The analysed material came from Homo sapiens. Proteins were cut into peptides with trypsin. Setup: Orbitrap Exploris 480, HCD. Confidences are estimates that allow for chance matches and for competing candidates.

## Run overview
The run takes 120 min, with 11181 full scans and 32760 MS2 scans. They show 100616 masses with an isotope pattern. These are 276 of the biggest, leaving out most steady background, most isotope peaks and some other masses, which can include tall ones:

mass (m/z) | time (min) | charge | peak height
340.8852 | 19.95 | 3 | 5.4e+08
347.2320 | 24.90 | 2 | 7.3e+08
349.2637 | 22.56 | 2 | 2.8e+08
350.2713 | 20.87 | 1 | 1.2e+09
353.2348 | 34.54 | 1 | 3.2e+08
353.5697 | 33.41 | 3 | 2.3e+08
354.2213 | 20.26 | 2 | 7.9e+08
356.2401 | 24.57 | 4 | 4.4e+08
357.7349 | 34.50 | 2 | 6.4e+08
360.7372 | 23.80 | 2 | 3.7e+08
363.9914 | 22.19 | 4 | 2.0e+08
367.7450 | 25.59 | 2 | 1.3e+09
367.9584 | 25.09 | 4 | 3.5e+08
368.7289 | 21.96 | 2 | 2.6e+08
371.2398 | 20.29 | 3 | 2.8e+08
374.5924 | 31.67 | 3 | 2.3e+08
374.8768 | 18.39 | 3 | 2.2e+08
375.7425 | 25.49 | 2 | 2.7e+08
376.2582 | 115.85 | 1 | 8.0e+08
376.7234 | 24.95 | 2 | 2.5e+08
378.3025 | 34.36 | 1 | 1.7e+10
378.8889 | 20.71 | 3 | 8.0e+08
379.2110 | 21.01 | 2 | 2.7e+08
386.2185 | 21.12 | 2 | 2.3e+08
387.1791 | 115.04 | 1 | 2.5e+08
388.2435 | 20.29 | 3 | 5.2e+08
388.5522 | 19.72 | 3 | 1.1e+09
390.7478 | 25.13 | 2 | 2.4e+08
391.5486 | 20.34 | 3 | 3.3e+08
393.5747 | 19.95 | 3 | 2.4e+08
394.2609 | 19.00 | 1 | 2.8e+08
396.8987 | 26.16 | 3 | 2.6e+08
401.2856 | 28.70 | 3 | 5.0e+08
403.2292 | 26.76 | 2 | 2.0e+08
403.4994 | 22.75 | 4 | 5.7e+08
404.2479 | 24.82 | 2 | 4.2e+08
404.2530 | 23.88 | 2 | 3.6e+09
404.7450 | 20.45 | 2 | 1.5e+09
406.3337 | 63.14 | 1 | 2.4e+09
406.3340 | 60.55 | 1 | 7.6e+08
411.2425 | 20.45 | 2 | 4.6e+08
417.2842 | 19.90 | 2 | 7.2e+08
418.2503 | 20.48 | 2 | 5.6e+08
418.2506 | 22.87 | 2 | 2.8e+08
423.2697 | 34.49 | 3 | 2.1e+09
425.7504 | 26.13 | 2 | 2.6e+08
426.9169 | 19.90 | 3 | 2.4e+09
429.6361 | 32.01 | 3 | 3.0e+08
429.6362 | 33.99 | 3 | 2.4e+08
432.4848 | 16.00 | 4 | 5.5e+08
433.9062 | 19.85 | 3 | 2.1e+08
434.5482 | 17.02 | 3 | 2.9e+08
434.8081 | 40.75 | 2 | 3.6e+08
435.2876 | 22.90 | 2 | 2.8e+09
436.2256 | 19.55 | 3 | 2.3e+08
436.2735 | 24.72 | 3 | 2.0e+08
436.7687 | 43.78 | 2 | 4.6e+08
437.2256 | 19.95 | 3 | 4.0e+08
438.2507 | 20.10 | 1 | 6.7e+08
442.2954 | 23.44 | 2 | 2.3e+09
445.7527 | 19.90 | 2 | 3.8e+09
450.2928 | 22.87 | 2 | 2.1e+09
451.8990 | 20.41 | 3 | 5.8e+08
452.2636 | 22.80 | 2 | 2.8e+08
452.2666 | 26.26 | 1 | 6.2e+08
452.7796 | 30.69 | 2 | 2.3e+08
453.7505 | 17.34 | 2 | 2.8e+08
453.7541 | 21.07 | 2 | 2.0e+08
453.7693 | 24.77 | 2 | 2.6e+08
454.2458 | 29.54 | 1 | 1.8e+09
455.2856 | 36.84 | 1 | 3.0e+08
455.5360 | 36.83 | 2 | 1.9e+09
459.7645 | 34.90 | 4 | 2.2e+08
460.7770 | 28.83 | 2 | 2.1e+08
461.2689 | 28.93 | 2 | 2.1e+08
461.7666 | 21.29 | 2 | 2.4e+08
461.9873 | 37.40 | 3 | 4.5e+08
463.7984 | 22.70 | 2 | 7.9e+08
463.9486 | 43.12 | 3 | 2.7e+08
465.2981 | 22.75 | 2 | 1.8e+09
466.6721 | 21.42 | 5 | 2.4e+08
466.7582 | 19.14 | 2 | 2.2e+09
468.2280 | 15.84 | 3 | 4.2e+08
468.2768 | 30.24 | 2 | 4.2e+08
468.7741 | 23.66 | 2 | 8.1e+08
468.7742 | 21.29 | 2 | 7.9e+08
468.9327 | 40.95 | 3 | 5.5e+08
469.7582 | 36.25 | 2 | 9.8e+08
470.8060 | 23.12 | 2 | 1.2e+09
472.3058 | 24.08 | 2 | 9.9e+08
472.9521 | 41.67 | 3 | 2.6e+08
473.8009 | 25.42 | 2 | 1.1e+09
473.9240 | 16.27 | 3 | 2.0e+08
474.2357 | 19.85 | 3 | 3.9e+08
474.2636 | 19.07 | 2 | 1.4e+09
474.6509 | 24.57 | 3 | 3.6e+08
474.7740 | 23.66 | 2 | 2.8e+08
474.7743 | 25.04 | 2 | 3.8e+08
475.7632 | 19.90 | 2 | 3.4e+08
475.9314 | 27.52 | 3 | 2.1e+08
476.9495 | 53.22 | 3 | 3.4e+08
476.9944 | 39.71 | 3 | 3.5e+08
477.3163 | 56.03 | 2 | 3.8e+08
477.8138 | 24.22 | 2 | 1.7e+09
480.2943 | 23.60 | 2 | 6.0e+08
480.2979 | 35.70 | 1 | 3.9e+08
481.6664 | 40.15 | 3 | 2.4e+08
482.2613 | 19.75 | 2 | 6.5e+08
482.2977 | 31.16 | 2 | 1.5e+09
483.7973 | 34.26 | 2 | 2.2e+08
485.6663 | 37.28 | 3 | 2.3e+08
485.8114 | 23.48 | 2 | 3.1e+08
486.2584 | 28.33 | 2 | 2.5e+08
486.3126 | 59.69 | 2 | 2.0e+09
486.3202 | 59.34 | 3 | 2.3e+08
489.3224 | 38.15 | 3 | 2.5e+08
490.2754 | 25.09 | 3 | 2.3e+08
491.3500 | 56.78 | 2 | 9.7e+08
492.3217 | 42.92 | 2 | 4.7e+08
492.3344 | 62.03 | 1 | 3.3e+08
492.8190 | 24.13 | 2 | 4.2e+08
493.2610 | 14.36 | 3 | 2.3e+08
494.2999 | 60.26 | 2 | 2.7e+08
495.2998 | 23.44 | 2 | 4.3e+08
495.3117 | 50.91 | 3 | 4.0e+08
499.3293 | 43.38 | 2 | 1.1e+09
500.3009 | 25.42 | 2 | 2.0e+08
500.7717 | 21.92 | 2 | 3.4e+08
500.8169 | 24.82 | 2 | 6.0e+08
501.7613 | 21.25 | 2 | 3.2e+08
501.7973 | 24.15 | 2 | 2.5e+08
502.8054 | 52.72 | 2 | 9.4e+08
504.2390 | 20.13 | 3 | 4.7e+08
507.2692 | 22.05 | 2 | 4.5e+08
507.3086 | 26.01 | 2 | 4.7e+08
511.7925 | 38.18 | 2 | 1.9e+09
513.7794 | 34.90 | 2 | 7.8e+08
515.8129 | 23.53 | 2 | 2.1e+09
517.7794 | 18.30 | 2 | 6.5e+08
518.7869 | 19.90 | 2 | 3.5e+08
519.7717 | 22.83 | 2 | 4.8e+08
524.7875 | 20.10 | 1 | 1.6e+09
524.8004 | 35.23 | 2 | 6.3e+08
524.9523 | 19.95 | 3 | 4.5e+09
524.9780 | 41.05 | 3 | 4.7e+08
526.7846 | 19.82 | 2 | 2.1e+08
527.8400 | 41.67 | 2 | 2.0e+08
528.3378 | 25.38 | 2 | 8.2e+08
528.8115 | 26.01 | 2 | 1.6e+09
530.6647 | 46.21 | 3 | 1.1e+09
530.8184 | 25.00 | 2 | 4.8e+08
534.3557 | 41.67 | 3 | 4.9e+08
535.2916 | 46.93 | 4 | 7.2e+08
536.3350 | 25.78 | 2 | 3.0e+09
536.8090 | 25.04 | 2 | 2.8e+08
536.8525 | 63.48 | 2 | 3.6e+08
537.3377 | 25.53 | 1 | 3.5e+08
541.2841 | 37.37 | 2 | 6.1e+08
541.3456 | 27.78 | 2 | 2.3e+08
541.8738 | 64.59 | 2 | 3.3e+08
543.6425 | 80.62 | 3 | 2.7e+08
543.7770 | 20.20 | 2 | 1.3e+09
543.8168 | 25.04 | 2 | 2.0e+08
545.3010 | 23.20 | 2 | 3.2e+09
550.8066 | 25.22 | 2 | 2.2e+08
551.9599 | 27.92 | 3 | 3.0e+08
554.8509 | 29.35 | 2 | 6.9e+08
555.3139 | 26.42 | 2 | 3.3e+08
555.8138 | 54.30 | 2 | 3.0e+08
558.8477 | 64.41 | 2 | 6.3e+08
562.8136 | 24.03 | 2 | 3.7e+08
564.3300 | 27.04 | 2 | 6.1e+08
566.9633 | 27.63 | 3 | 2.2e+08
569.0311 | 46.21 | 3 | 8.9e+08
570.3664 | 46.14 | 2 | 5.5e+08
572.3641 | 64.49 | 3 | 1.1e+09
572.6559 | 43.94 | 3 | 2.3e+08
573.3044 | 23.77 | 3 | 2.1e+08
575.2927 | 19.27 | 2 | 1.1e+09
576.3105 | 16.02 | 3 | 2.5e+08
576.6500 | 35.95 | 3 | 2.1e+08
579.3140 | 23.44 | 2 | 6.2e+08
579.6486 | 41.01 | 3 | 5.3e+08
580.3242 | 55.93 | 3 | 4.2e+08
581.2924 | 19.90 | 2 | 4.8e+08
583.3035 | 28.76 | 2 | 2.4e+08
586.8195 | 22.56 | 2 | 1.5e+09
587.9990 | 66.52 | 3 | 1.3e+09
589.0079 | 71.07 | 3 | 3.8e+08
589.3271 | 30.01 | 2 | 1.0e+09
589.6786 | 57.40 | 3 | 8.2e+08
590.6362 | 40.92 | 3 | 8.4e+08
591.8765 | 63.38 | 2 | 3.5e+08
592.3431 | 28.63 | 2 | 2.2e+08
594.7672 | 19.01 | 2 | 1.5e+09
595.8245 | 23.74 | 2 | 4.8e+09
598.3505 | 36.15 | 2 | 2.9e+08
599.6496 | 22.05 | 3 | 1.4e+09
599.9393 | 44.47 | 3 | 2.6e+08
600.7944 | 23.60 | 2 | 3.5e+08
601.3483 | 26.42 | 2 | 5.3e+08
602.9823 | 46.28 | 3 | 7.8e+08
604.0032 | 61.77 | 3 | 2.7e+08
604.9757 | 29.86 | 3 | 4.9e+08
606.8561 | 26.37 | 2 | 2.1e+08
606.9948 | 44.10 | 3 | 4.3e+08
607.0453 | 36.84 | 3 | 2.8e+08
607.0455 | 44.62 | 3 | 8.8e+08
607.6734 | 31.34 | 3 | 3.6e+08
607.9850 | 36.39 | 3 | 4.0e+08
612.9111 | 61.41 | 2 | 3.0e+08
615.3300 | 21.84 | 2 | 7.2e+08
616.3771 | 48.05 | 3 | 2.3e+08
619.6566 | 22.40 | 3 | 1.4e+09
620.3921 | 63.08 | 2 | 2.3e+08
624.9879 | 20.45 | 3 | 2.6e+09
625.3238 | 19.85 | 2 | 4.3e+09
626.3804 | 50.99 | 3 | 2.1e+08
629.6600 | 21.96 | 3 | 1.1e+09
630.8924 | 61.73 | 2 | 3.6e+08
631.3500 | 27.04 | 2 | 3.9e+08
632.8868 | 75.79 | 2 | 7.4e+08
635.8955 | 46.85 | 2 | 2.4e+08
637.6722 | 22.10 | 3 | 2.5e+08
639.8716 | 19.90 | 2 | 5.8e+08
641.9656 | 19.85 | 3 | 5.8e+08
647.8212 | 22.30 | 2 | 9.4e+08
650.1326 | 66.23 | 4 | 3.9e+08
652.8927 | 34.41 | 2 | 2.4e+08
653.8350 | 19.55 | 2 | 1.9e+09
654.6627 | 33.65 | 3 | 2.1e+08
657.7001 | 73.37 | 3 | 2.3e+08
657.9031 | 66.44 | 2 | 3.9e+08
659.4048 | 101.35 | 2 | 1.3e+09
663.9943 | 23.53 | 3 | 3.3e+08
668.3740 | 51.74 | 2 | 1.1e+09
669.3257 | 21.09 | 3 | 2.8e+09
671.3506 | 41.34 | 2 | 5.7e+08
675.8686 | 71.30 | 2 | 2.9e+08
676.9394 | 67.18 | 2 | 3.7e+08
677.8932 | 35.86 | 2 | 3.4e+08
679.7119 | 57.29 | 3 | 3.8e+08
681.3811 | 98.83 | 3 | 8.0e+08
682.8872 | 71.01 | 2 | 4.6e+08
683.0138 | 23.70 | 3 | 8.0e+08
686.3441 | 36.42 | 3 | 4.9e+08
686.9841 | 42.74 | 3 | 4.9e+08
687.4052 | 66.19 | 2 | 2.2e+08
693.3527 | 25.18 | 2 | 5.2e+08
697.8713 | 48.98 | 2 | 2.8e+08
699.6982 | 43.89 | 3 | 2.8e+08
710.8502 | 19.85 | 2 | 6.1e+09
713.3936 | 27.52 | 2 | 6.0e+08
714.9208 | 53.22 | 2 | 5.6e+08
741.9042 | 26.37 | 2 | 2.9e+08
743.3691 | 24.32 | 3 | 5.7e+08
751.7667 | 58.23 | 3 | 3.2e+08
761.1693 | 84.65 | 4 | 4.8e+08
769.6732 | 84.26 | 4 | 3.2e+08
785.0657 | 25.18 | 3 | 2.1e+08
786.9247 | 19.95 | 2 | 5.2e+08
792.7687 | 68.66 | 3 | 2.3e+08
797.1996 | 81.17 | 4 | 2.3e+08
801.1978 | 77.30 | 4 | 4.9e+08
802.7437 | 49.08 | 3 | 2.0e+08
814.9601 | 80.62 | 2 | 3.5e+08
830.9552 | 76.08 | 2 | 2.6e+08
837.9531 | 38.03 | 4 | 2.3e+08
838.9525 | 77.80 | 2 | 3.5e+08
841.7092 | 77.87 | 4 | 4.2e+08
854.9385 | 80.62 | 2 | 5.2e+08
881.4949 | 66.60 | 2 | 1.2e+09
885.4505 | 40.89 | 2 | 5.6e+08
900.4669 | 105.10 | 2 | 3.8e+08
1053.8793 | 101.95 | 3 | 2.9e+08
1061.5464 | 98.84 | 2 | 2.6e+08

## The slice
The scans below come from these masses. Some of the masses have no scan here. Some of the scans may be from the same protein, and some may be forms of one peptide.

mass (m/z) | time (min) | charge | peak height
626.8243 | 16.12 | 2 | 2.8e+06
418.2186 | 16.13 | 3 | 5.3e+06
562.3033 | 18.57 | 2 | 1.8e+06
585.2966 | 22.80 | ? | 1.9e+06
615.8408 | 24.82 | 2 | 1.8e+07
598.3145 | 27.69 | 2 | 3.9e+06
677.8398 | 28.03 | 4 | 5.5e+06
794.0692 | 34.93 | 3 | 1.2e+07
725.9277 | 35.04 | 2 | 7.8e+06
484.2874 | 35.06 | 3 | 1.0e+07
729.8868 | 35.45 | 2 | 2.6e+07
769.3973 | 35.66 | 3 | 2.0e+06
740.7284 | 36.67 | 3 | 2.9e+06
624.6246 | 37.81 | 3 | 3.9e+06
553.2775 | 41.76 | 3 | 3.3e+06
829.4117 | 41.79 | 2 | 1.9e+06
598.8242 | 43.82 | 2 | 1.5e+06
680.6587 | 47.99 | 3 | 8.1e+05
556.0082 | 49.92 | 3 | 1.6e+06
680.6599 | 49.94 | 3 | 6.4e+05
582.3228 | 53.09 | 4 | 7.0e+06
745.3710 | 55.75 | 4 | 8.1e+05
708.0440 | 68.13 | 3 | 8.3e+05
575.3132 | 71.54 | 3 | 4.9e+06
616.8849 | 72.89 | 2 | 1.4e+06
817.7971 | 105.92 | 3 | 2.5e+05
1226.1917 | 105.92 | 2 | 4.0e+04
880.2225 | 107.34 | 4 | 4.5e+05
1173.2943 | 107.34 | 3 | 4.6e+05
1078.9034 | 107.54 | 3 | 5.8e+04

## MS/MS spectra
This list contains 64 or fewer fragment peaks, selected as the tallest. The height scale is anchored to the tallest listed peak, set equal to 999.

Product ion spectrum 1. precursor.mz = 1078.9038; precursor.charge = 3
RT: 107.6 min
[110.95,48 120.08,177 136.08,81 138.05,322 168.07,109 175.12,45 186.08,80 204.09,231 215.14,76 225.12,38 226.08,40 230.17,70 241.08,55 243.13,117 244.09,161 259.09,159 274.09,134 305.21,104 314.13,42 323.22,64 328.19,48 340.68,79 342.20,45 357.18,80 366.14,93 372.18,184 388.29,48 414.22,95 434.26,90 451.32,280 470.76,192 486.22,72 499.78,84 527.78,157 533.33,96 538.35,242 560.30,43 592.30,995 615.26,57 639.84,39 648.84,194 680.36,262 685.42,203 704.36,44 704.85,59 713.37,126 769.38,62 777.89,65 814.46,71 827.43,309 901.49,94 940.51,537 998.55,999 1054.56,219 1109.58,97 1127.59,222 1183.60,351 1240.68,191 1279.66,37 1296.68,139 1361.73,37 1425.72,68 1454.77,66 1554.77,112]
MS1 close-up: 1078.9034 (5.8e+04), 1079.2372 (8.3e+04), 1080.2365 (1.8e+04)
Possible sequences:
- [+304.2071]-EVM[+15.9949]FLNELEEILDVIEPSEFSK[+304.2071] (0.99)
Marked peaks: 451.32 (y1); 538.35 (y2); 685.42 (y3); 814.46 (y4); 901.49 (y5); 998.55 (y6); 499.78 (y6++); 1127.59 (y7); 1240.68 (y8); 1454.77 (y10); 434.26 (b1); 533.33 (b2); 680.36 (b3); 827.43 (b4); 940.51 (b5); 1054.56 (b6); 1183.60 (b7); 1296.68 (b8); 1425.72 (b9); 1554.77 (b10); 1109.58 (y7-H2O); 1279.66 (b8-NH3); 1361.73 (b9-CH4SO); 215.14 (EL-CO internal); 225.12 (EL-H2O internal); 226.08 (NE-H2O internal); 241.08 (EE-H2O internal); 243.13 (EL internal); 244.09 (NE internal); 259.09 (EE internal); 314.13 (EPS internal); 328.19 (LDV internal); 342.20 (ILD internal); 357.18 (LNE internal); 372.18 (ELE internal); 486.22 (NELE internal); 120.08 (Imm-F); 305.21 (whole tag)

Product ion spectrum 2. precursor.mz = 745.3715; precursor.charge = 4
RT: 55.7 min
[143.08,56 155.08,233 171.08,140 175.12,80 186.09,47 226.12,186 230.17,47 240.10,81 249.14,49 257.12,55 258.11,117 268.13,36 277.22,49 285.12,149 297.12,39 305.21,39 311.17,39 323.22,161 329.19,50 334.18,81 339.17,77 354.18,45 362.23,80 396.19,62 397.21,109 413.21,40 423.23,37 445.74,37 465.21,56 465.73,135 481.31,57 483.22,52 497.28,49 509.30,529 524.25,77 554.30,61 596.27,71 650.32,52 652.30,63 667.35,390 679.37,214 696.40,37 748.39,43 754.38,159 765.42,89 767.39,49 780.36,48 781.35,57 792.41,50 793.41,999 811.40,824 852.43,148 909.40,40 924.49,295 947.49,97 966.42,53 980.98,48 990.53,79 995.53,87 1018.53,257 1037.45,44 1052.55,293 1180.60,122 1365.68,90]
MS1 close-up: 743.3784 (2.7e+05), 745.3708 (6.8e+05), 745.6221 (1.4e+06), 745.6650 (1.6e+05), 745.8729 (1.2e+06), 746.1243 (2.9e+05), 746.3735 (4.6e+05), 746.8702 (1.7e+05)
Possible sequences:
- [+304.2071]-GFP[+15.9949]GNPGAP[+15.9949]GSP[+15.9949]GPAGQQGAIGSP[+15.9949]GPAGPR (0.70)
Marked peaks: 175.12 (y1); 329.19 (y3); 497.28 (y5); 249.14 (y5++); 554.30 (y6); 667.35 (y7); 334.18 (y7++); 754.38 (y8); 811.40 (y9); 924.49 (y10); 995.53 (y11); 1052.55 (y12); 1180.60 (y13); 1365.68 (y15); 767.39 (y17++); 852.43 (y19++); 980.98 (y22++); 362.23 (b1); 509.30 (b2); 679.37 (b4); 793.41 (b5); 947.49 (b7); 1018.53 (b8); 650.32 (y7-NH3); 481.31 (a2); 765.42 (a5); 990.53 (a8); 143.08 (P[+15.9949]G-CO internal); 155.08 (PG internal); 171.08 (P[+15.9949]G internal); 186.09 (GQ internal); 226.12 (PGA internal); 240.10 (P[+15.9949]GS-H2O internal); 257.12 (QQ internal); 258.11 (P[+15.9949]GS internal); 268.13 (P[+15.9949]GP internal); 285.12 (P[+15.9949]GN internal); 339.17 (PGAP[+15.9949] internal); 354.18 (PAGQ internal); 396.19 (PGAP[+15.9949]G internal); 483.22 (PGAP[+15.9949]GS internal); 524.25 (P[+15.9949]GPAGQ internal); 305.21 (whole tag)

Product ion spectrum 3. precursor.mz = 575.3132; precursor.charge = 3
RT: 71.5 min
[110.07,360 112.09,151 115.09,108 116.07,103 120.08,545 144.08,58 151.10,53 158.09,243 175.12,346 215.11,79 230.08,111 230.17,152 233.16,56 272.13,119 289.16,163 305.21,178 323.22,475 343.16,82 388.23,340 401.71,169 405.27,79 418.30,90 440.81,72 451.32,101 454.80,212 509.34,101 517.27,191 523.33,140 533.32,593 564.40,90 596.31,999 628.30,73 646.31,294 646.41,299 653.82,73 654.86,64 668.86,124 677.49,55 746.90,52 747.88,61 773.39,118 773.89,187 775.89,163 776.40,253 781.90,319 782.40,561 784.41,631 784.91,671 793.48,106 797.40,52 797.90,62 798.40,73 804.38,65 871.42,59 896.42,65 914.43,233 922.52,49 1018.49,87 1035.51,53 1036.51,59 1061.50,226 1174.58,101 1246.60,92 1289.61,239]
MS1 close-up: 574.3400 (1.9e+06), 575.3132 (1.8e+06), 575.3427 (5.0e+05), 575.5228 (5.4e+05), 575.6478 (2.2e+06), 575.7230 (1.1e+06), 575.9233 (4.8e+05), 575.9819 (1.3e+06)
Possible sequences:
- [+304.2071]-IDLFEREEVGGR (0.99)
Marked peaks: 175.12 (y1); 289.16 (y3); 388.23 (y4); 517.27 (y5); 646.31 (y6); 401.71 (y7++); 596.31 (y10++); 653.82 (y11++); 418.30 (b1); 533.32 (b2); 646.41 (b3); 793.48 (b4); 922.52 (b5); 668.86 (b8++); 746.90 (b10++); 158.09 (y1-NH3); 215.11 (y2-NH3); 272.13 (y3-NH3); 628.30 (y6-H2O); 784.41 (y7-H2O); 914.43 (y8-NH3); 1061.50 (y9-NH3); 1174.58 (y10-NH3); 1289.61 (y11-NH3); 343.16 (EVGG internal); 112.09 (Imm-R-NH3); 120.08 (Imm-F); 305.21 (whole tag)

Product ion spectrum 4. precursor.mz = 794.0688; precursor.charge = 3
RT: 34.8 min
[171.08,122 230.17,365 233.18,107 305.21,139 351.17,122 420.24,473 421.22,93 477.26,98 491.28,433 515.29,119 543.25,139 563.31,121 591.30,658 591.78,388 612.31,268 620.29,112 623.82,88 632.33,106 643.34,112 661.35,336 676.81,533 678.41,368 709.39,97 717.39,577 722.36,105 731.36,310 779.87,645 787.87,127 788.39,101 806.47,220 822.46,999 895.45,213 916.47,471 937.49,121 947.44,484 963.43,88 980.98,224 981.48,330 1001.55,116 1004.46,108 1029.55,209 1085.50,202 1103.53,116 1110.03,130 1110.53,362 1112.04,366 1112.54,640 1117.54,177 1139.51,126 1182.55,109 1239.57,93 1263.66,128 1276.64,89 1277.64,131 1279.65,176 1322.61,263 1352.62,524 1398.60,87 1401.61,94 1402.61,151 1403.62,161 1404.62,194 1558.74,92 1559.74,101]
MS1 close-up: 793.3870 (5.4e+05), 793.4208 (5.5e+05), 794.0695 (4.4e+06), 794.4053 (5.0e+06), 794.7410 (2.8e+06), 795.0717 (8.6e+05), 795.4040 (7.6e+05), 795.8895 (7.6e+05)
Possible sequences:
- [+304.2071]-DGNPGSDGLP[+15.9949]GRDGSP[+15.9949]GGK[+304.2071] (0.70)
Marked peaks: 678.41 (y4); 822.46 (y6); 937.49 (y7); 1263.66 (y10); 632.33 (y10++); 717.39 (y12++); 895.45 (y16++); 980.98 (y18++); 420.24 (b1); 477.26 (b2); 591.30 (b3); 947.44 (b7); 1004.46 (b8); 1117.54 (b9); 722.36 (b12++); 1558.74 (b13); 779.87 (b13++); 623.82 (y10-NH3++); 563.31 (a3); 788.39 (precursor-NH3+++); 305.21 (whole tag); 981.48 (y18++ 13C); 1559.74 (b13 13C)

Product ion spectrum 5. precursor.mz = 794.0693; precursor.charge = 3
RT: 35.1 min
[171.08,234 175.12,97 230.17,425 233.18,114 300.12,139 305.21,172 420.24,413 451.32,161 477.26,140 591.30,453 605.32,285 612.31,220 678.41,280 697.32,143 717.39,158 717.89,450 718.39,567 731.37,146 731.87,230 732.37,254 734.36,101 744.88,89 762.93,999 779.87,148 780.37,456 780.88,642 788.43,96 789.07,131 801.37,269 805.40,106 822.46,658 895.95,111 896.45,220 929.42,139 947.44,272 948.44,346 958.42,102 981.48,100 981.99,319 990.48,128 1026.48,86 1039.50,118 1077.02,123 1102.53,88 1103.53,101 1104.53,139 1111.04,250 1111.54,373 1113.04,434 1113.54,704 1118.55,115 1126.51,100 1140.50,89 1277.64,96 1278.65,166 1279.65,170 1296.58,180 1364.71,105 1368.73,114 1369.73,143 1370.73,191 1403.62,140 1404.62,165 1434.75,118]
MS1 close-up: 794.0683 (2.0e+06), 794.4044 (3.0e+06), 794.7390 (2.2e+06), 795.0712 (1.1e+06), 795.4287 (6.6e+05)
Possible sequences:
- [+304.2071]-DGNPGSDGLP[+15.9949]GRDGSP[+15.9949]GGK[+304.2071] (0.35)
Marked peaks: 451.32 (y1); 678.41 (y4); 822.46 (y6); 717.39 (y12++); 420.24 (b1); 477.26 (b2); 591.30 (b3); 947.44 (b7); 779.87 (b13++); 929.42 (b7-H2O); 305.21 (whole tag)

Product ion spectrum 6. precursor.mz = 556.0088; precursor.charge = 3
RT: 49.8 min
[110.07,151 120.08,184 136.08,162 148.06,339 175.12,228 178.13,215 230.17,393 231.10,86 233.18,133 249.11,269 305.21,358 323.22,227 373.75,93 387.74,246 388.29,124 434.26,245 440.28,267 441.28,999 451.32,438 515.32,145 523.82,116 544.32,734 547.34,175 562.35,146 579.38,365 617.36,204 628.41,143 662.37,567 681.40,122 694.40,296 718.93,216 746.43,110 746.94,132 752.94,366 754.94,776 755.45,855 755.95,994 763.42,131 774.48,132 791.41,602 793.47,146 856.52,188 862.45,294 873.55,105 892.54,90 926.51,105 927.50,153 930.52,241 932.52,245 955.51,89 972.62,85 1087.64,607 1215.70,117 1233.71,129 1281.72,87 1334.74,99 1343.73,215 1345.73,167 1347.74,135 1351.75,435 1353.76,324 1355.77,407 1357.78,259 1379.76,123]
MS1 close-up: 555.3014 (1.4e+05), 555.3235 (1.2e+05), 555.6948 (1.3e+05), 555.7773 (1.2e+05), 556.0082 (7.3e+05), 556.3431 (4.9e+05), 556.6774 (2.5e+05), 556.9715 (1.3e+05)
Possible sequences:
- [+304.2071]-ARLEVVDQK[+304.2071] (0.99)
Marked peaks: 451.32 (y1); 579.38 (y2); 694.40 (y3); 793.47 (y4); 892.54 (y5); 323.22 (b3++); 774.48 (b4); 387.74 (b4++); 873.55 (b5); 972.62 (b6); 1087.64 (b7); 544.32 (b7++); 1215.70 (b8); 562.35 (y2-NH3); 515.32 (b2-NH3); 628.41 (b3-NH3); 856.52 (b5-NH3); 305.21 (whole tag)

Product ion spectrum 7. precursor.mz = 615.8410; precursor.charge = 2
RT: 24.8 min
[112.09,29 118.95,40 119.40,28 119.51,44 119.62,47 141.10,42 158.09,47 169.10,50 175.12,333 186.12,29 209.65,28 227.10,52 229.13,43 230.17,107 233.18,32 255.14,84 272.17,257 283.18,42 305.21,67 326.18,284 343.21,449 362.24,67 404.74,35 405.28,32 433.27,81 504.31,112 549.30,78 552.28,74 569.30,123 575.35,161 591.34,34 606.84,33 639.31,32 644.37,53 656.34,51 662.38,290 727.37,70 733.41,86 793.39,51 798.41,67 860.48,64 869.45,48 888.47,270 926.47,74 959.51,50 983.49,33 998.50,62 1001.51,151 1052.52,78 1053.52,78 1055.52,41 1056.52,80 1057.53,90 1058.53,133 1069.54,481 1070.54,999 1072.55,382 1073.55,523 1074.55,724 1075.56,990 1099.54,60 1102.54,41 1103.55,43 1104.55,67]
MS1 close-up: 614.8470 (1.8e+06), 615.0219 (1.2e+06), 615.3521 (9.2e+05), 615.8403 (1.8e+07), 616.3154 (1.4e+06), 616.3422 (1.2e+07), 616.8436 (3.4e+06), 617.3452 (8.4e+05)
Possible sequences:
- [+304.2071]-GAAASPEPAR (0.98)
Marked peaks: 175.12 (y1); 343.21 (y3); 569.30 (y5); 656.34 (y6); 727.37 (y7); 798.41 (y8); 869.45 (y9); 362.24 (b1); 433.27 (b2); 504.31 (b3); 575.35 (b4); 662.38 (b5); 888.47 (b7); 158.09 (y1-NH3); 229.13 (y2-NH3); 326.18 (y3-NH3); 552.28 (y5-NH3); 639.31 (y6-NH3); 644.37 (b5-H2O); 405.28 (a2); 860.48 (a7); 606.84 (precursor-H2O++); 112.09 (Imm-R-NH3); 305.21 (whole tag)

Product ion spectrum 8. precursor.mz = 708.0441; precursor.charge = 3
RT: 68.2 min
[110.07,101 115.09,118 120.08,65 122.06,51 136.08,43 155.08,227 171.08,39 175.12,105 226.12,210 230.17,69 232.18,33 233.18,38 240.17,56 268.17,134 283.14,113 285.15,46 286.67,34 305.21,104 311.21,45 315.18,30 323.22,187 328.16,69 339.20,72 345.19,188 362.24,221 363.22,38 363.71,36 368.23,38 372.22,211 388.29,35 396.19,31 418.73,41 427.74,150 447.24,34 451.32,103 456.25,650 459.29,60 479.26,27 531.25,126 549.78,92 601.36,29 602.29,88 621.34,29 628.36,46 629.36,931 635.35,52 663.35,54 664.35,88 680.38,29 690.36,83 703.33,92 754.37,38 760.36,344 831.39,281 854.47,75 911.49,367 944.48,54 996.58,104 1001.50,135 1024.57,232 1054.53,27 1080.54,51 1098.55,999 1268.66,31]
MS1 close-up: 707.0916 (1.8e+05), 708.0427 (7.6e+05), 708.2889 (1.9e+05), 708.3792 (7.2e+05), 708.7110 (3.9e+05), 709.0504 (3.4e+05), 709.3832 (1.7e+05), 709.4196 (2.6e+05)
Possible sequences:
- [+304.2071]-GPP[+15.9949]GPQGLPGLAGTAGEP[+15.9949]GR (0.75)
Marked peaks: 175.12 (y1); 345.19 (y3); 531.25 (y5); 602.29 (y6); 703.33 (y7); 760.36 (y8); 831.39 (y9); 944.48 (y10); 1001.50 (y11); 1098.55 (y12); 549.78 (y12++); 1268.66 (y14); 362.24 (b1); 459.29 (b2); 629.36 (b4); 854.47 (b6); 911.49 (b7); 1024.57 (b8); 328.16 (y3-NH3); 1080.54 (y12-H2O); 601.36 (a4); 996.58 (a8); 155.08 (GP internal); 171.08 (P[+15.9949]G internal); 226.12 (PQ internal); 268.17 (GLP internal); 283.14 (GPQ internal); 339.20 (PGLA internal); 396.19 (P[+15.9949]GPQ internal); 305.21 (whole tag)

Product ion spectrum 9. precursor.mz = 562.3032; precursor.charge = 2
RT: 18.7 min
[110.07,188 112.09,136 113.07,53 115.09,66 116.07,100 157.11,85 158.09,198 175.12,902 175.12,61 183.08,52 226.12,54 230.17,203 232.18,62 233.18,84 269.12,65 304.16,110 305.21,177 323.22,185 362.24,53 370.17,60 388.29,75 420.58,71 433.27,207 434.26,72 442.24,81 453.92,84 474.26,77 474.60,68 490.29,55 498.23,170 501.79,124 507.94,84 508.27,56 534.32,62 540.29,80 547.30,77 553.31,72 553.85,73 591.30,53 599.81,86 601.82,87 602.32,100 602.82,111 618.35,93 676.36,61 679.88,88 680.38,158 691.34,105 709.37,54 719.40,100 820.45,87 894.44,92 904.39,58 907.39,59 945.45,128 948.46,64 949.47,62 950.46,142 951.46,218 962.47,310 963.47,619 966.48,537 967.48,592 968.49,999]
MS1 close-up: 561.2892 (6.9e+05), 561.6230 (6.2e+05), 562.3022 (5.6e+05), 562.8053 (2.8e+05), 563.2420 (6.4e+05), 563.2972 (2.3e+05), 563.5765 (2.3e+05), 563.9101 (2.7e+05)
Possible sequences:
- [+304.2071]-QGAGTTER (0.99)
Marked peaks: 175.12 (y1); 304.16 (y2); 691.34 (y7); 433.27 (b1); 490.29 (b2); 618.35 (b4); 719.40 (b5); 820.45 (b6); 157.11 (y1-H2O); 158.09 (y1-NH3); 112.09 (Imm-R-NH3); 305.21 (whole tag)

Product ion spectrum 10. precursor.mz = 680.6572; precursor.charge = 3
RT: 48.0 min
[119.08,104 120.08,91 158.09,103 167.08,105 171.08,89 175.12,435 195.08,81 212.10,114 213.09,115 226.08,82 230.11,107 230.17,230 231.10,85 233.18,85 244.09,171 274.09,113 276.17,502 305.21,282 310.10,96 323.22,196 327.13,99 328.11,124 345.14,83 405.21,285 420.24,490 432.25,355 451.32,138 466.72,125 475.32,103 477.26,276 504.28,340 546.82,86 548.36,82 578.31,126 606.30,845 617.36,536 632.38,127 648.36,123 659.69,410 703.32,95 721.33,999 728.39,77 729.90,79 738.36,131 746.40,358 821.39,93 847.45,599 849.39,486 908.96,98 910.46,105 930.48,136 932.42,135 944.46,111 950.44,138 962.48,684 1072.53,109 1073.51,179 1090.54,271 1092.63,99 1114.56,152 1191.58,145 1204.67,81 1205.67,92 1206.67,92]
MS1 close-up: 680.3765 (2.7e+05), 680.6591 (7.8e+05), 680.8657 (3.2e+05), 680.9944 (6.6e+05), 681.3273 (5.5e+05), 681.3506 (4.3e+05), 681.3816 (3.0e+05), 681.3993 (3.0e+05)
Possible sequences:
- [+304.2071]-DGEDQTQDTELVETR (0.99)
Marked peaks: 175.12 (y1); 276.17 (y2); 405.21 (y3); 504.28 (y4); 617.36 (y5); 746.40 (y6); 847.45 (y7); 962.48 (y8); 1090.54 (y9); 1191.58 (y10); 420.24 (b1); 477.26 (b2); 606.30 (b3); 721.33 (b4); 849.39 (b5); 950.44 (b6); 158.09 (y1-NH3); 728.39 (y6-H2O); 944.46 (y8-H2O); 1072.53 (y9-H2O); 1073.51 (y9-NH3); 703.32 (b4-H2O); 932.42 (b6-H2O); 578.31 (a3); 821.39 (a5); 212.10 (QT-H2O internal); 213.09 (TE-H2O internal); 230.11 (QT internal); 231.10 (TE internal); 244.09 (DQ internal); 327.13 (DQT-H2O internal); 345.14 (DQT internal); 305.21 (whole tag)

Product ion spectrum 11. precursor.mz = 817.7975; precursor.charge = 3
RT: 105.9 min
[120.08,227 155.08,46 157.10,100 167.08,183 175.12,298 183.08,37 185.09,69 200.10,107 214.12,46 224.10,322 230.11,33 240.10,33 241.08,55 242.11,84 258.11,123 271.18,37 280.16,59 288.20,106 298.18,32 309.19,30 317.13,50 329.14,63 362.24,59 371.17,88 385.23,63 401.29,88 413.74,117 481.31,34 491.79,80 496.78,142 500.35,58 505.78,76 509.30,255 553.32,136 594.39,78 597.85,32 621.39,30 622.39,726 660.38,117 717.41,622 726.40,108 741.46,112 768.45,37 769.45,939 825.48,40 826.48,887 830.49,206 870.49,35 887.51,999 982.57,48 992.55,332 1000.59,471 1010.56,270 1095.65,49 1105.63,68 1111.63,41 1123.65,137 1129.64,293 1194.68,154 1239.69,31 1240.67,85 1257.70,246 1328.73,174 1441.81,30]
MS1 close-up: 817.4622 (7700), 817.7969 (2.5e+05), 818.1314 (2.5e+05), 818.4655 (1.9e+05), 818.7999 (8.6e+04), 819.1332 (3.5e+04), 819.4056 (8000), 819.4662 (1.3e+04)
Possible sequences:
- [+304.2071]-GFLFGPSLAQELGLGC[+57.0215]VLIR (0.99)
Marked peaks: 175.12 (y1); 288.20 (y2); 401.29 (y3); 500.35 (y4); 660.38 (y5); 717.41 (y6); 830.49 (y7); 887.51 (y8); 1000.59 (y9); 1129.64 (y10); 1257.70 (y11); 1328.73 (y12); 1441.81 (y13); 362.24 (b1); 509.30 (b2); 622.39 (b3); 769.45 (b4); 826.48 (b5); 1010.56 (b7); 1123.65 (b8); 1194.68 (b9); 271.18 (y2-NH3); 870.49 (y8-NH3); 1111.63 (y10-H2O); 1239.69 (y11-H2O); 1240.67 (y11-NH3); 992.55 (b7-H2O); 1105.63 (b8-H2O); 481.31 (a2); 594.39 (a3); 741.46 (a4); 982.57 (a7); 1095.65 (a8); 155.08 (GP internal); 157.10 (PS-CO internal); 167.08 (PS-H2O internal); 185.09 (PS internal); 200.10 (AQ internal); 224.10 (GPS-H2O internal); 230.11 (QE-CO internal); 240.10 (QE-H2O internal); 242.11 (GPS internal); 258.11 (QE internal); 280.16 (PSL-H2O internal); 298.18 (PSL internal); 317.13 (GC[+57.0215]V internal); 329.14 (AQE internal); 120.08 (Imm-F)

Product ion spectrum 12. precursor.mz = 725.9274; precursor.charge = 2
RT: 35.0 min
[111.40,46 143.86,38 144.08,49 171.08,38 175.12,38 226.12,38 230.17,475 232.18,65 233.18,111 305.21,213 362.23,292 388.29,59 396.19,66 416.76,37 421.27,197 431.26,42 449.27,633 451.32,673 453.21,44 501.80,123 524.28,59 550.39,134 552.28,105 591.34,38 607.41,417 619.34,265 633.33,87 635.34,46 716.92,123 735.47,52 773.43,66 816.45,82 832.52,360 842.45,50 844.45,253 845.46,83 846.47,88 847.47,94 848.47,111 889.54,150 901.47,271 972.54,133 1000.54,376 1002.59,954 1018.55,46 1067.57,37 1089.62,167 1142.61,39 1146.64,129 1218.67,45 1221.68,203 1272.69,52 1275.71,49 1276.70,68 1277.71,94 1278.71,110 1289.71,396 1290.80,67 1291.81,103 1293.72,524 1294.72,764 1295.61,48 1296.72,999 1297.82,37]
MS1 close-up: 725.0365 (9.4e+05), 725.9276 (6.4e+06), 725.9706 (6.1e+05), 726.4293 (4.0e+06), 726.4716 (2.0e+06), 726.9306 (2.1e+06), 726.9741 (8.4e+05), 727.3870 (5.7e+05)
Possible sequences:
- [+304.2071]-GSP[+15.9949]GPQGVK[+304.2071] (0.90)
Marked peaks: 451.32 (y1); 550.39 (y2); 607.41 (y3); 735.47 (y4); 832.52 (y5); 416.76 (y5++); 889.54 (y6); 1002.59 (y7); 501.80 (y7++); 1089.62 (y8); 362.23 (b1); 449.27 (b2); 619.34 (b4); 844.45 (b6); 901.47 (b7); 1000.54 (b8); 431.26 (b2-H2O); 421.27 (a2); 591.34 (a4); 816.45 (a6); 972.54 (a8); 716.92 (precursor-H2O++); 171.08 (P[+15.9949]G internal); 226.12 (PQ internal); 396.19 (P[+15.9949]GPQ internal); 453.21 (P[+15.9949]GPQG internal); 552.28 (P[+15.9949]GPQGV internal); 305.21 (whole tag)

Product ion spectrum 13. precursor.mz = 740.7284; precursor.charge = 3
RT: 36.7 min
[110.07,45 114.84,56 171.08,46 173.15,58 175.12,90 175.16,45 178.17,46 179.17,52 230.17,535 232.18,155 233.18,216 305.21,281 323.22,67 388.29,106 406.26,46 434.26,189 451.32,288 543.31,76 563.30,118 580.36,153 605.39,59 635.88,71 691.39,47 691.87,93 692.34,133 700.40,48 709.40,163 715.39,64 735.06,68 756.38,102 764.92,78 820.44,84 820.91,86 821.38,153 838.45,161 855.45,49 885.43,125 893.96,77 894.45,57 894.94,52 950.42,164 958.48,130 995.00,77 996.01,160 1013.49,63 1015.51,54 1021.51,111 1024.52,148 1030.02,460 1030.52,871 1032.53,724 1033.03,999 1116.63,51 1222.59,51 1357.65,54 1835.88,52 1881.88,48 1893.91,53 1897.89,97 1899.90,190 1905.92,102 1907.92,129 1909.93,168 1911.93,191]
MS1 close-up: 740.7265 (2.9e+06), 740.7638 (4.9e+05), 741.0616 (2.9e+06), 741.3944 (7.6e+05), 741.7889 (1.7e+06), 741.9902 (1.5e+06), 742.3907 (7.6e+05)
Possible sequences:
- [+304.2071]-EEEEEK[+304.2071]EEEK[+304.2071] (0.99)
Marked peaks: 451.32 (y1); 580.36 (y2); 709.40 (y3); 838.45 (y4); 635.88 (y5++); 700.40 (y6++); 764.92 (y7++); 893.96 (y9++); 434.26 (b1); 563.30 (b2); 692.34 (b3); 821.38 (b4); 950.42 (b5); 691.87 (b6++); 756.38 (b7++); 820.91 (b8++); 885.43 (b9++); 691.39 (y3-H2O); 820.44 (y4-H2O); 406.26 (a1); 735.06 (precursor-NH3+++); 305.21 (whole tag)

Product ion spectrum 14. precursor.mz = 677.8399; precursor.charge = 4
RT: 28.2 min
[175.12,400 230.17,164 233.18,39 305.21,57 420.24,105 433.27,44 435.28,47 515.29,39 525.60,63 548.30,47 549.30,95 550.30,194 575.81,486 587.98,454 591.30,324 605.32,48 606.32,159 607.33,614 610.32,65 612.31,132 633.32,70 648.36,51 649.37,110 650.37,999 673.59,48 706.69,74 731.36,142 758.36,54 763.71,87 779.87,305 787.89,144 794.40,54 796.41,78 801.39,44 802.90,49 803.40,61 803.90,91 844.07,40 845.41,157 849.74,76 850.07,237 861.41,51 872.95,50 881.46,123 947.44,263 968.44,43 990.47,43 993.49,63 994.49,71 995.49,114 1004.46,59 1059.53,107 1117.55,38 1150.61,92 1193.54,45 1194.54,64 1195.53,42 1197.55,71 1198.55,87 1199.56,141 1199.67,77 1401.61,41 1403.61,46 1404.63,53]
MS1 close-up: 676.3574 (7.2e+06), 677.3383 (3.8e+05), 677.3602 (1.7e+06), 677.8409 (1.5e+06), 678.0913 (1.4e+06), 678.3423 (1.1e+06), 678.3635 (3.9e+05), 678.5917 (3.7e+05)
Possible sequences:
- [+304.2071]-DGNPGSDGLP[+15.9949]GRDGSP[+15.9949]GGK[+304.2071]GDR (0.40)
Marked peaks: 175.12 (y1); 1150.61 (y9); 575.81 (y9++); 633.32 (y10++); 796.41 (y13++); 881.46 (y15++); 587.98 (y15+++); 1059.53 (y19++); 706.69 (y19+++); 763.71 (y21+++); 420.24 (b1); 591.30 (b3); 947.44 (b7); 1004.46 (b8); 1117.55 (b9); 779.87 (b13++); 845.41 (b21+++); 731.36 (y12-NH3++); 787.89 (y13-NH3++); 872.95 (y15-NH3++); 673.59 (precursor-NH3++++); 305.21 (whole tag)

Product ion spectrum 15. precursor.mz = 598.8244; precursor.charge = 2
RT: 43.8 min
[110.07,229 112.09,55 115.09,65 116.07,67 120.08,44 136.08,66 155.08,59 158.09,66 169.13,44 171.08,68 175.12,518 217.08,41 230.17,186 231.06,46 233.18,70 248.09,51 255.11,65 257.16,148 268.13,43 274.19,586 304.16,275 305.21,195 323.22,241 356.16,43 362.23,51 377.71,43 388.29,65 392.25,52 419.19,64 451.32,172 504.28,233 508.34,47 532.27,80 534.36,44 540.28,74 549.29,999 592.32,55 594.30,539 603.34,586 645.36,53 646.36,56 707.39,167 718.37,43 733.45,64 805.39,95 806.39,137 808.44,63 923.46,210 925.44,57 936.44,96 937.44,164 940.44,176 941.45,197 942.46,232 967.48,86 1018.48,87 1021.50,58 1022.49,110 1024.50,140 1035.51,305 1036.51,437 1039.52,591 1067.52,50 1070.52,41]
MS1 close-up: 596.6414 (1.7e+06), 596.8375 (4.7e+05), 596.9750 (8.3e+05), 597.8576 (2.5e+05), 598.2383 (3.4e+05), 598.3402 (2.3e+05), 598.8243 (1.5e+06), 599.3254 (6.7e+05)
Possible sequences:
- [+304.2071]-SSDLTDRV (0.99)
Marked peaks: 274.19 (y2); 603.34 (y5); 718.37 (y6); 392.25 (b1); 594.30 (b3); 707.39 (b4); 808.44 (b5); 923.46 (b6); 540.28 (b7++); 257.16 (y2-NH3); 112.09 (Imm-R-NH3); 305.21 (whole tag)

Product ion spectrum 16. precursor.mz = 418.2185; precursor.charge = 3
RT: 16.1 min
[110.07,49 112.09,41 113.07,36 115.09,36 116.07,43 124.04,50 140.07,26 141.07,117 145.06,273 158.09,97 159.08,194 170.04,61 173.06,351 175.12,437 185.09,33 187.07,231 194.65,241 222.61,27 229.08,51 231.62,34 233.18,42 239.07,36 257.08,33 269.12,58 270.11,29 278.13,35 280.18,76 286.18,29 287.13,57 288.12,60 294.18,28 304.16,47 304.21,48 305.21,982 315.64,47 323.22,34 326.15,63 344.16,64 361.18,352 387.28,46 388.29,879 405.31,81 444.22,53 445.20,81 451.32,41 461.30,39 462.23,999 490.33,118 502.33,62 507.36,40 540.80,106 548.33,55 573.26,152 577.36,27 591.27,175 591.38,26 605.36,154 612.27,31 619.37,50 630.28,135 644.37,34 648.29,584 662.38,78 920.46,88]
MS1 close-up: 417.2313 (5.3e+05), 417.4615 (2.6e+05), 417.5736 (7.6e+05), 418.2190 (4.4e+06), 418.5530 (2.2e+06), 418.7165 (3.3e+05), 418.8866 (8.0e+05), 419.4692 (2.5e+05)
Possible sequences:
- GDK[+304.2071]GETGER (0.99)
Marked peaks: 175.12 (y1); 304.16 (y2); 361.18 (y3); 462.23 (y4); 231.62 (y4++); 591.27 (y5); 648.29 (y6); 540.80 (y7++); 173.06 (b2); 605.36 (b3); 662.38 (b4); 158.09 (y1-NH3); 287.13 (y2-NH3); 344.16 (y3-NH3); 444.22 (y4-H2O); 445.20 (y4-NH3); 222.61 (y4-H2O++); 573.26 (y5-H2O); 630.28 (y6-H2O); 315.64 (y6-H2O++); 294.18 (b3-H2O++); 644.37 (b4-H2O); 145.06 (a2); 577.36 (a3); 141.07 (TG-H2O internal); 159.08 (TG internal); 187.07 (GE internal); 270.11 (GET-H2O internal); 288.12 (GET internal); 490.33 (K[+304.2071]G internal); 548.33 (DK[+304.2071] internal); 619.37 (K[+304.2071]GE internal); 112.09 (Imm-R-NH3); 305.21 (whole tag)

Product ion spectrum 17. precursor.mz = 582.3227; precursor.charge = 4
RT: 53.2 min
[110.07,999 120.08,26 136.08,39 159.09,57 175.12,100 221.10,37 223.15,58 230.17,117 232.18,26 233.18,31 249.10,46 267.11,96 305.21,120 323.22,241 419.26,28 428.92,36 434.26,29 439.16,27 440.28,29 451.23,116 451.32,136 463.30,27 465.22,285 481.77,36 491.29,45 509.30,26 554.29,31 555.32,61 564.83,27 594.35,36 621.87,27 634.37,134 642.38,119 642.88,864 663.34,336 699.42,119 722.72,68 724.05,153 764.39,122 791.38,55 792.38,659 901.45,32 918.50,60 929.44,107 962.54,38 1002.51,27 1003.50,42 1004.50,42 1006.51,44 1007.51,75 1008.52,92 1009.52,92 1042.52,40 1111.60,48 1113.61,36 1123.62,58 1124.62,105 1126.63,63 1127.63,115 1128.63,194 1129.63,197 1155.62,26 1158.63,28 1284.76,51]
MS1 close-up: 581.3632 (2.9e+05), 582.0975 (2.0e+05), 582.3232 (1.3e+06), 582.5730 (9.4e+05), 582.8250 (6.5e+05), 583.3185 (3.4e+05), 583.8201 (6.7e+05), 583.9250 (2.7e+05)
Possible sequences: no peptide assigned

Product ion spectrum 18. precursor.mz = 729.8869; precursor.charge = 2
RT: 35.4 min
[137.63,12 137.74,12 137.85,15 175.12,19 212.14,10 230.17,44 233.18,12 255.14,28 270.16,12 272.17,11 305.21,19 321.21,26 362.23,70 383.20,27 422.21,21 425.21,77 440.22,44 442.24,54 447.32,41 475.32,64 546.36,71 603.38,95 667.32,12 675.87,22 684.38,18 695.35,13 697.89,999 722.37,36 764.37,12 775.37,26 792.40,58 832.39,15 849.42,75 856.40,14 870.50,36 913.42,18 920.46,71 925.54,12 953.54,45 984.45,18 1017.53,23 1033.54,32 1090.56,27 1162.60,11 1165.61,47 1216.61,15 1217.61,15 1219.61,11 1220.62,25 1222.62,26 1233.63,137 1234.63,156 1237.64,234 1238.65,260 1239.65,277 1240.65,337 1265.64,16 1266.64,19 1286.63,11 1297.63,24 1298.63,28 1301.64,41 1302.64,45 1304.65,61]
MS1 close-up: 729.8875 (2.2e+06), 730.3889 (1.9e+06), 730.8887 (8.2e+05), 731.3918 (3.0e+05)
Possible sequences:
- [+304.2071]-GLAGPP[+15.9949]GM[+15.9949]P[+15.9949]GPR (0.65)
Marked peaks: 175.12 (y1); 272.17 (y2); 442.24 (y4); 856.40 (y8); 913.42 (y9); 984.45 (y10); 362.23 (b1); 475.32 (b2); 546.36 (b3); 603.38 (b4); 870.50 (b7); 1017.53 (b8); 255.14 (y2-NH3); 425.21 (y4-NH3); 695.35 (y7-CH4SO); 792.40 (y8-CH4SO); 849.42 (y9-CH4SO); 920.46 (y10-CH4SO); 1033.54 (y11-CH4SO); 953.54 (b8-CH4SO); 1266.64 (b11-H2O); 447.32 (a2); 697.89 (precursor-CH4SO++); 305.21 (whole tag)

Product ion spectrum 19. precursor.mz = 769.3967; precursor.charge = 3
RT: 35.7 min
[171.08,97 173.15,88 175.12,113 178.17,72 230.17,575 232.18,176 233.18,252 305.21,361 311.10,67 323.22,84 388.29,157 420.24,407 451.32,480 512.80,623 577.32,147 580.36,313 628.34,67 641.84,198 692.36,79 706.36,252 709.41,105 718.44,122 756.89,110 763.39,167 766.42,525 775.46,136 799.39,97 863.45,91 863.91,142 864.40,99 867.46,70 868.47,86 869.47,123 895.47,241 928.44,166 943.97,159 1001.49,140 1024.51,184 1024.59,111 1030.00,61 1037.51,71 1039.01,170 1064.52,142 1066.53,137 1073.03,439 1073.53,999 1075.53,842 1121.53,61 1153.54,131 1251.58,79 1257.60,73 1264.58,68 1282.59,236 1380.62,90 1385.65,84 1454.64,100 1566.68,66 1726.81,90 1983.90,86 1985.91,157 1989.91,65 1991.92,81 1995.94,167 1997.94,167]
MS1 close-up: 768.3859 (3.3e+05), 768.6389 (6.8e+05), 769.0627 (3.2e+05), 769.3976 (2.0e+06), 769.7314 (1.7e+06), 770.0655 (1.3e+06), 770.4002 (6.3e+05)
Possible sequences:
- [+304.2071]-DK[+304.2071]GDEEEEGEEK[+304.2071] (0.99)
Marked peaks: 451.32 (y1); 580.36 (y2); 709.41 (y3); 766.42 (y4); 895.47 (y5); 1024.51 (y6); 1153.54 (y7); 1282.59 (y8); 1454.64 (y10); 943.97 (y11++); 420.24 (b1); 1024.59 (b4); 512.80 (b4++); 577.32 (b5++); 641.84 (b6++); 706.36 (b7++); 799.39 (b9++); 1726.81 (b10); 863.91 (b10++); 928.44 (b11++); 1264.58 (y8-H2O); 763.39 (precursor-H2O+++); 305.21 (whole tag)

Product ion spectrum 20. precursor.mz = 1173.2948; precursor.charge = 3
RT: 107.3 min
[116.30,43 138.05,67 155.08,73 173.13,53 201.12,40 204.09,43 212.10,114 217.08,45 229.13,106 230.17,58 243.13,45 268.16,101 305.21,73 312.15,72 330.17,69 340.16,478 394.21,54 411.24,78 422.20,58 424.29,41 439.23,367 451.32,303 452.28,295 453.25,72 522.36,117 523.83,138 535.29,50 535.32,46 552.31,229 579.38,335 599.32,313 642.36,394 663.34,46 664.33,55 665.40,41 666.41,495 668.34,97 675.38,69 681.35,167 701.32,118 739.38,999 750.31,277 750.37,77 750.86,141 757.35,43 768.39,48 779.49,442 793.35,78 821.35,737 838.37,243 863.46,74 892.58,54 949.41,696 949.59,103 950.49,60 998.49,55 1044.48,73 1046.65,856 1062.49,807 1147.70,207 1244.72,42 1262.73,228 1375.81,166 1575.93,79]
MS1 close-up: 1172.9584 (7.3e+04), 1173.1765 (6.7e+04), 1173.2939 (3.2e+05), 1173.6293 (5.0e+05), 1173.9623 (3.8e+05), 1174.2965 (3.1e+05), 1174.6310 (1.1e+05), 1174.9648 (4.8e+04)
Possible sequences:
- [+304.2071]-FM[+15.9949]C[+47.9847]AQLPNQVLESISIIDTPGILSGAK[+304.2071] (0.90)
Marked peaks: 451.32 (y1); 522.36 (y2); 579.38 (y3); 666.41 (y4); 779.49 (y5); 892.58 (y6); 949.59 (y7); 1046.65 (y8); 523.83 (y8++); 1147.70 (y9); 1262.73 (y10); 1375.81 (y11); 1575.93 (y13); 452.28 (b1); 599.32 (b2); 750.31 (b3); 821.35 (b4); 949.41 (b5); 1062.49 (b6); 1244.72 (y10-H2O); 535.32 (b2-CH4SO); 757.35 (b4-CH4SO); 998.49 (b6-CH4SO); 1044.48 (b6-H2O); 424.29 (a1); 793.35 (a4); 155.08 (PG internal); 173.13 (SI-CO internal); 201.12 (SI internal); 212.10 (PN internal); 217.08 (ES internal); 243.13 (LE internal); 268.16 (PGI internal); 312.15 (LES-H2O internal); 330.17 (LES internal); 340.16 (PNQ internal); 439.23 (PNQV internal); 453.25 (QLPN internal); 552.31 (PNQVL internal); 681.35 (PNQVLE internal); 305.21 (whole tag)

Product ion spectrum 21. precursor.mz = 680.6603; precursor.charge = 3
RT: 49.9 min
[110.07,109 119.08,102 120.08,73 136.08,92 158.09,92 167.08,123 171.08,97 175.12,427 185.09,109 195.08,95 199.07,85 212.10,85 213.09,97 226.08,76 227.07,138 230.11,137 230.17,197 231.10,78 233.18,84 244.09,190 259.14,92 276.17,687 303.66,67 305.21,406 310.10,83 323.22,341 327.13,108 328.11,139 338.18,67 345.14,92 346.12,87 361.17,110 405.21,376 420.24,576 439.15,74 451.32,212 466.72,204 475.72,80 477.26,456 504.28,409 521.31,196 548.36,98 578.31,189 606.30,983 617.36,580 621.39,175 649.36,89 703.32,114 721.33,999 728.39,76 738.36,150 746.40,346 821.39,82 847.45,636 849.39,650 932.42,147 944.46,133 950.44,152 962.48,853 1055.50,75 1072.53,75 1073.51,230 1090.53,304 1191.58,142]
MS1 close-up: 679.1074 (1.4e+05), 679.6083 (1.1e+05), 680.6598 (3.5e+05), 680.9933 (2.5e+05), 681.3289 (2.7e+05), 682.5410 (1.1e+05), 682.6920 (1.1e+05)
The same precursor as scan 10, but 2 min later. Shared peaks include scan 10's y3, y4, y5, y6, y7, y8, y9 and y10.
Possible sequences:
- [+304.2071]-DGEDQTQDTELVETR (0.99)
Marked peaks: 175.12 (y1); 276.17 (y2); 405.21 (y3); 504.28 (y4); 617.36 (y5); 746.40 (y6); 847.45 (y7); 962.48 (y8); 1090.53 (y9); 1191.58 (y10); 420.24 (b1); 477.26 (b2); 606.30 (b3); 721.33 (b4); 849.39 (b5); 950.44 (b6); 158.09 (y1-NH3); 259.14 (y2-NH3); 728.39 (y6-H2O); 944.46 (y8-H2O); 1072.53 (y9-H2O); 1073.51 (y9-NH3); 703.32 (b4-H2O); 932.42 (b6-H2O); 578.31 (a3); 821.39 (a5); 212.10 (QT-H2O internal); 213.09 (TE-H2O internal); 230.11 (QT internal); 231.10 (TE internal); 244.09 (DQ internal); 327.13 (DQT-H2O internal); 328.11 (DTE-H2O internal); 345.14 (DQT internal); 346.12 (DTE internal); 305.21 (whole tag)

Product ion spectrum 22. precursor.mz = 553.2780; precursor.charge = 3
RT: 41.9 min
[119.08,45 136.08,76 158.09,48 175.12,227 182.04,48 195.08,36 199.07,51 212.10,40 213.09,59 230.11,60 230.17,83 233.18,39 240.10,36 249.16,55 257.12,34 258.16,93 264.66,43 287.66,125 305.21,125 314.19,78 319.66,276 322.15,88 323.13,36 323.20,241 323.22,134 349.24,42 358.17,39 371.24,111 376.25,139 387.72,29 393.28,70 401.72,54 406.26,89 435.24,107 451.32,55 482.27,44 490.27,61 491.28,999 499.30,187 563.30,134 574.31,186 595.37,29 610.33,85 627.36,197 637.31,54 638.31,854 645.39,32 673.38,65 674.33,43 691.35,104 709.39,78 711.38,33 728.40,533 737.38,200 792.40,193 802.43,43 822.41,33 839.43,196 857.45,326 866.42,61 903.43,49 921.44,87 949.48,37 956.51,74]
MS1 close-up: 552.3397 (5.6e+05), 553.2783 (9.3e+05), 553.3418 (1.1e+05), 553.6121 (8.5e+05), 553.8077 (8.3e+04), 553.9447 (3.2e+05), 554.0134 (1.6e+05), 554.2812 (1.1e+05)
Possible sequences:
- [+304.2071]-ADM[+15.9949]VETQQLM[+15.9949]R (0.99)
Marked peaks: 175.12 (y1); 322.15 (y2); 435.24 (y3); 563.30 (y4); 691.35 (y5); 792.40 (y6); 921.44 (y7); 376.25 (b1); 491.28 (b2); 638.31 (b3); 737.38 (b4); 866.42 (b5); 158.09 (y1-NH3); 258.16 (y2-CH4SO); 371.24 (y3-CH4SO); 499.30 (y4-CH4SO); 627.36 (y5-CH4SO); 674.33 (y5-NH3); 728.40 (y6-CH4SO); 857.45 (y7-CH4SO); 903.43 (y7-H2O); 956.51 (y8-CH4SO); 574.31 (b3-CH4SO); 673.38 (b4-CH4SO); 802.43 (b5-CH4SO); 709.39 (a4); 212.10 (TQ-H2O internal); 230.11 (TQ internal); 257.12 (QQ internal); 358.17 (TQQ internal); 305.21 (whole tag)

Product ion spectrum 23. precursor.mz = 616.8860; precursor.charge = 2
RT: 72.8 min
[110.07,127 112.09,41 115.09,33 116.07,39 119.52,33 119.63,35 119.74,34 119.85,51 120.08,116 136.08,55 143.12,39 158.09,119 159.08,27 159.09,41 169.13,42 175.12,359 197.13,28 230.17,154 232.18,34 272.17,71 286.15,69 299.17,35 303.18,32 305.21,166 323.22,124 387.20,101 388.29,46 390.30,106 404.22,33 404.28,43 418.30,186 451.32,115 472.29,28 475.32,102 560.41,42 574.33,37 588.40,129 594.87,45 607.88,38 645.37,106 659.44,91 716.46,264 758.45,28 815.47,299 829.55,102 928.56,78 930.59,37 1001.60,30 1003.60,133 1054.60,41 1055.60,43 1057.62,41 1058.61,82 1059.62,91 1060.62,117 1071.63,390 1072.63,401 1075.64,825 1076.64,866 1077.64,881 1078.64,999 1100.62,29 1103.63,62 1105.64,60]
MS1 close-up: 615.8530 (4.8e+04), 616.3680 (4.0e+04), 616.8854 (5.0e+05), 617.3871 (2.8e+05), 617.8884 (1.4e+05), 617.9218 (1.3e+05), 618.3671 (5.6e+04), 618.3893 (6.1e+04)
Possible sequences:
- [+304.2071]-LGIAGITGAR (0.99)
Marked peaks: 175.12 (y1); 303.18 (y3); 404.22 (y4); 574.33 (y6); 645.37 (y7); 758.45 (y8); 815.47 (y9); 418.30 (b1); 475.32 (b2); 588.40 (b3); 659.44 (b4); 716.46 (b5); 829.55 (b6); 930.59 (b7); 158.09 (y1-NH3); 286.15 (y3-NH3); 387.20 (y4-NH3); 390.30 (a1); 560.41 (a3); 607.88 (precursor-H2O++); 299.17 (GIAG internal); 112.09 (Imm-R-NH3); 305.21 (whole tag)

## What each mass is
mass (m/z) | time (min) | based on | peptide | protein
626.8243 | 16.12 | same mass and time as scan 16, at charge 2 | GDK[+304.2071]GETGER | COL3A1
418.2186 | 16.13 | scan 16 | GDK[+304.2071]GETGER | COL3A1
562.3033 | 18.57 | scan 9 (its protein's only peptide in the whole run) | [+304.2071]-QGAGTTER | SH3KBP1 (rests on one peptide)
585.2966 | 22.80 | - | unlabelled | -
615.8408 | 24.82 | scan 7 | [+304.2071]-GAAASPEPAR | MXRA7
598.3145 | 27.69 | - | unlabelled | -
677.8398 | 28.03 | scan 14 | [+304.2071]-DGNPGSDGLP[+15.9949]GRDGSP[+15.9949]GGK[+304.2071]GDR (only a guess) | COL3A1, if the peptide is right
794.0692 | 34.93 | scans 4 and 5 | [+304.2071]-DGNPGSDGLP[+15.9949]GRDGSP[+15.9949]GGK[+304.2071] (uncertain) | COL3A1, if the peptide is right
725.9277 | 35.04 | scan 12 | [+304.2071]-GSP[+15.9949]GPQGVK[+304.2071] | COL3A1
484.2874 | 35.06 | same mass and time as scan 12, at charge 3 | [+304.2071]-GSP[+15.9949]GPQGVK[+304.2071] | COL3A1
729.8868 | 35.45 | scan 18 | [+304.2071]-GLAGPP[+15.9949]GM[+15.9949]P[+15.9949]GPR (uncertain) | COL3A1, if the peptide is right
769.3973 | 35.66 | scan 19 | [+304.2071]-DK[+304.2071]GDEEEEGEEK[+304.2071] | CANX
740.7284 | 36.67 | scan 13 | [+304.2071]-EEEEEK[+304.2071]EEEK[+304.2071] | CANX
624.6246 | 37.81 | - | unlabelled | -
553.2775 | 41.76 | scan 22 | [+304.2071]-ADM[+15.9949]VETQQLM[+15.9949]R | EHD2
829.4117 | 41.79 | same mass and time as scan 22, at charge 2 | [+304.2071]-ADM[+15.9949]VETQQLM[+15.9949]R | EHD2
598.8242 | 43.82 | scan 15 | [+304.2071]-SSDLTDRV | AQP1
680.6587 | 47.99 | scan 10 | [+304.2071]-DGEDQTQDTELVETR | HLA-A (or a close relative)
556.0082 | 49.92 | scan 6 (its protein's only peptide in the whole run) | [+304.2071]-ARLEVVDQK[+304.2071] | GDF10 (rests on one peptide)
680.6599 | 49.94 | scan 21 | [+304.2071]-DGEDQTQDTELVETR | HLA-A (or a close relative)
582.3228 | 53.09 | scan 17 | unlabelled | -
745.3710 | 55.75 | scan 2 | [+304.2071]-GFP[+15.9949]GNPGAP[+15.9949]GSP[+15.9949]GPAGQQGAIGSP[+15.9949]GPAGPR (uncertain) | COL3A1, if the peptide is right
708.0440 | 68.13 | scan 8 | [+304.2071]-GPP[+15.9949]GPQGLPGLAGTAGEP[+15.9949]GR (uncertain) | COL3A1, if the peptide is right
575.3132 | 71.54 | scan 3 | [+304.2071]-IDLFEREEVGGR | PCYOX1
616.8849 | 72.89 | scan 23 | [+304.2071]-LGIAGITGAR | COL3A1
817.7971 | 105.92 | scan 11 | [+304.2071]-GFLFGPSLAQELGLGC[+57.0215]VLIR | APRT
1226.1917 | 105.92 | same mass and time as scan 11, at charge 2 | [+304.2071]-GFLFGPSLAQELGLGC[+57.0215]VLIR | APRT
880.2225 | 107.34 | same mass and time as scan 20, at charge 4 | [+304.2071]-FM[+15.9949]C[+47.9847]AQLPNQVLESISIIDTPGILSGAK[+304.2071] | EHD2
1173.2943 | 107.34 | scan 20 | [+304.2071]-FM[+15.9949]C[+47.9847]AQLPNQVLESISIIDTPGILSGAK[+304.2071] | EHD2
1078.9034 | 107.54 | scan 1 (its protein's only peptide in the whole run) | [+304.2071]-EVM[+15.9949]FLNELEEILDVIEPSEFSK[+304.2071] | PPP2R5D (rests on one peptide)

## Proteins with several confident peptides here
- Scans 12, 16 and 23: 3 peptides of Collagen alpha-1(III) chain (COL3A1, P02461). These scans cover residues 947-956, 969-977 and 1092-1100 of its 1466 residues. Scans 2, 4, 5, 8, 14 and 18 may belong here too.
- Scans 13 and 19: 2 peptides of Calnexin (CANX, P27824). These scans cover residues 526-547 of its 592 residues.
- Scans 20 and 22: 2 peptides of EH domain-containing protein 2 (EHD2, Q9NZN4). These scans cover residues 136-162 and 221-231 of its 543 residues.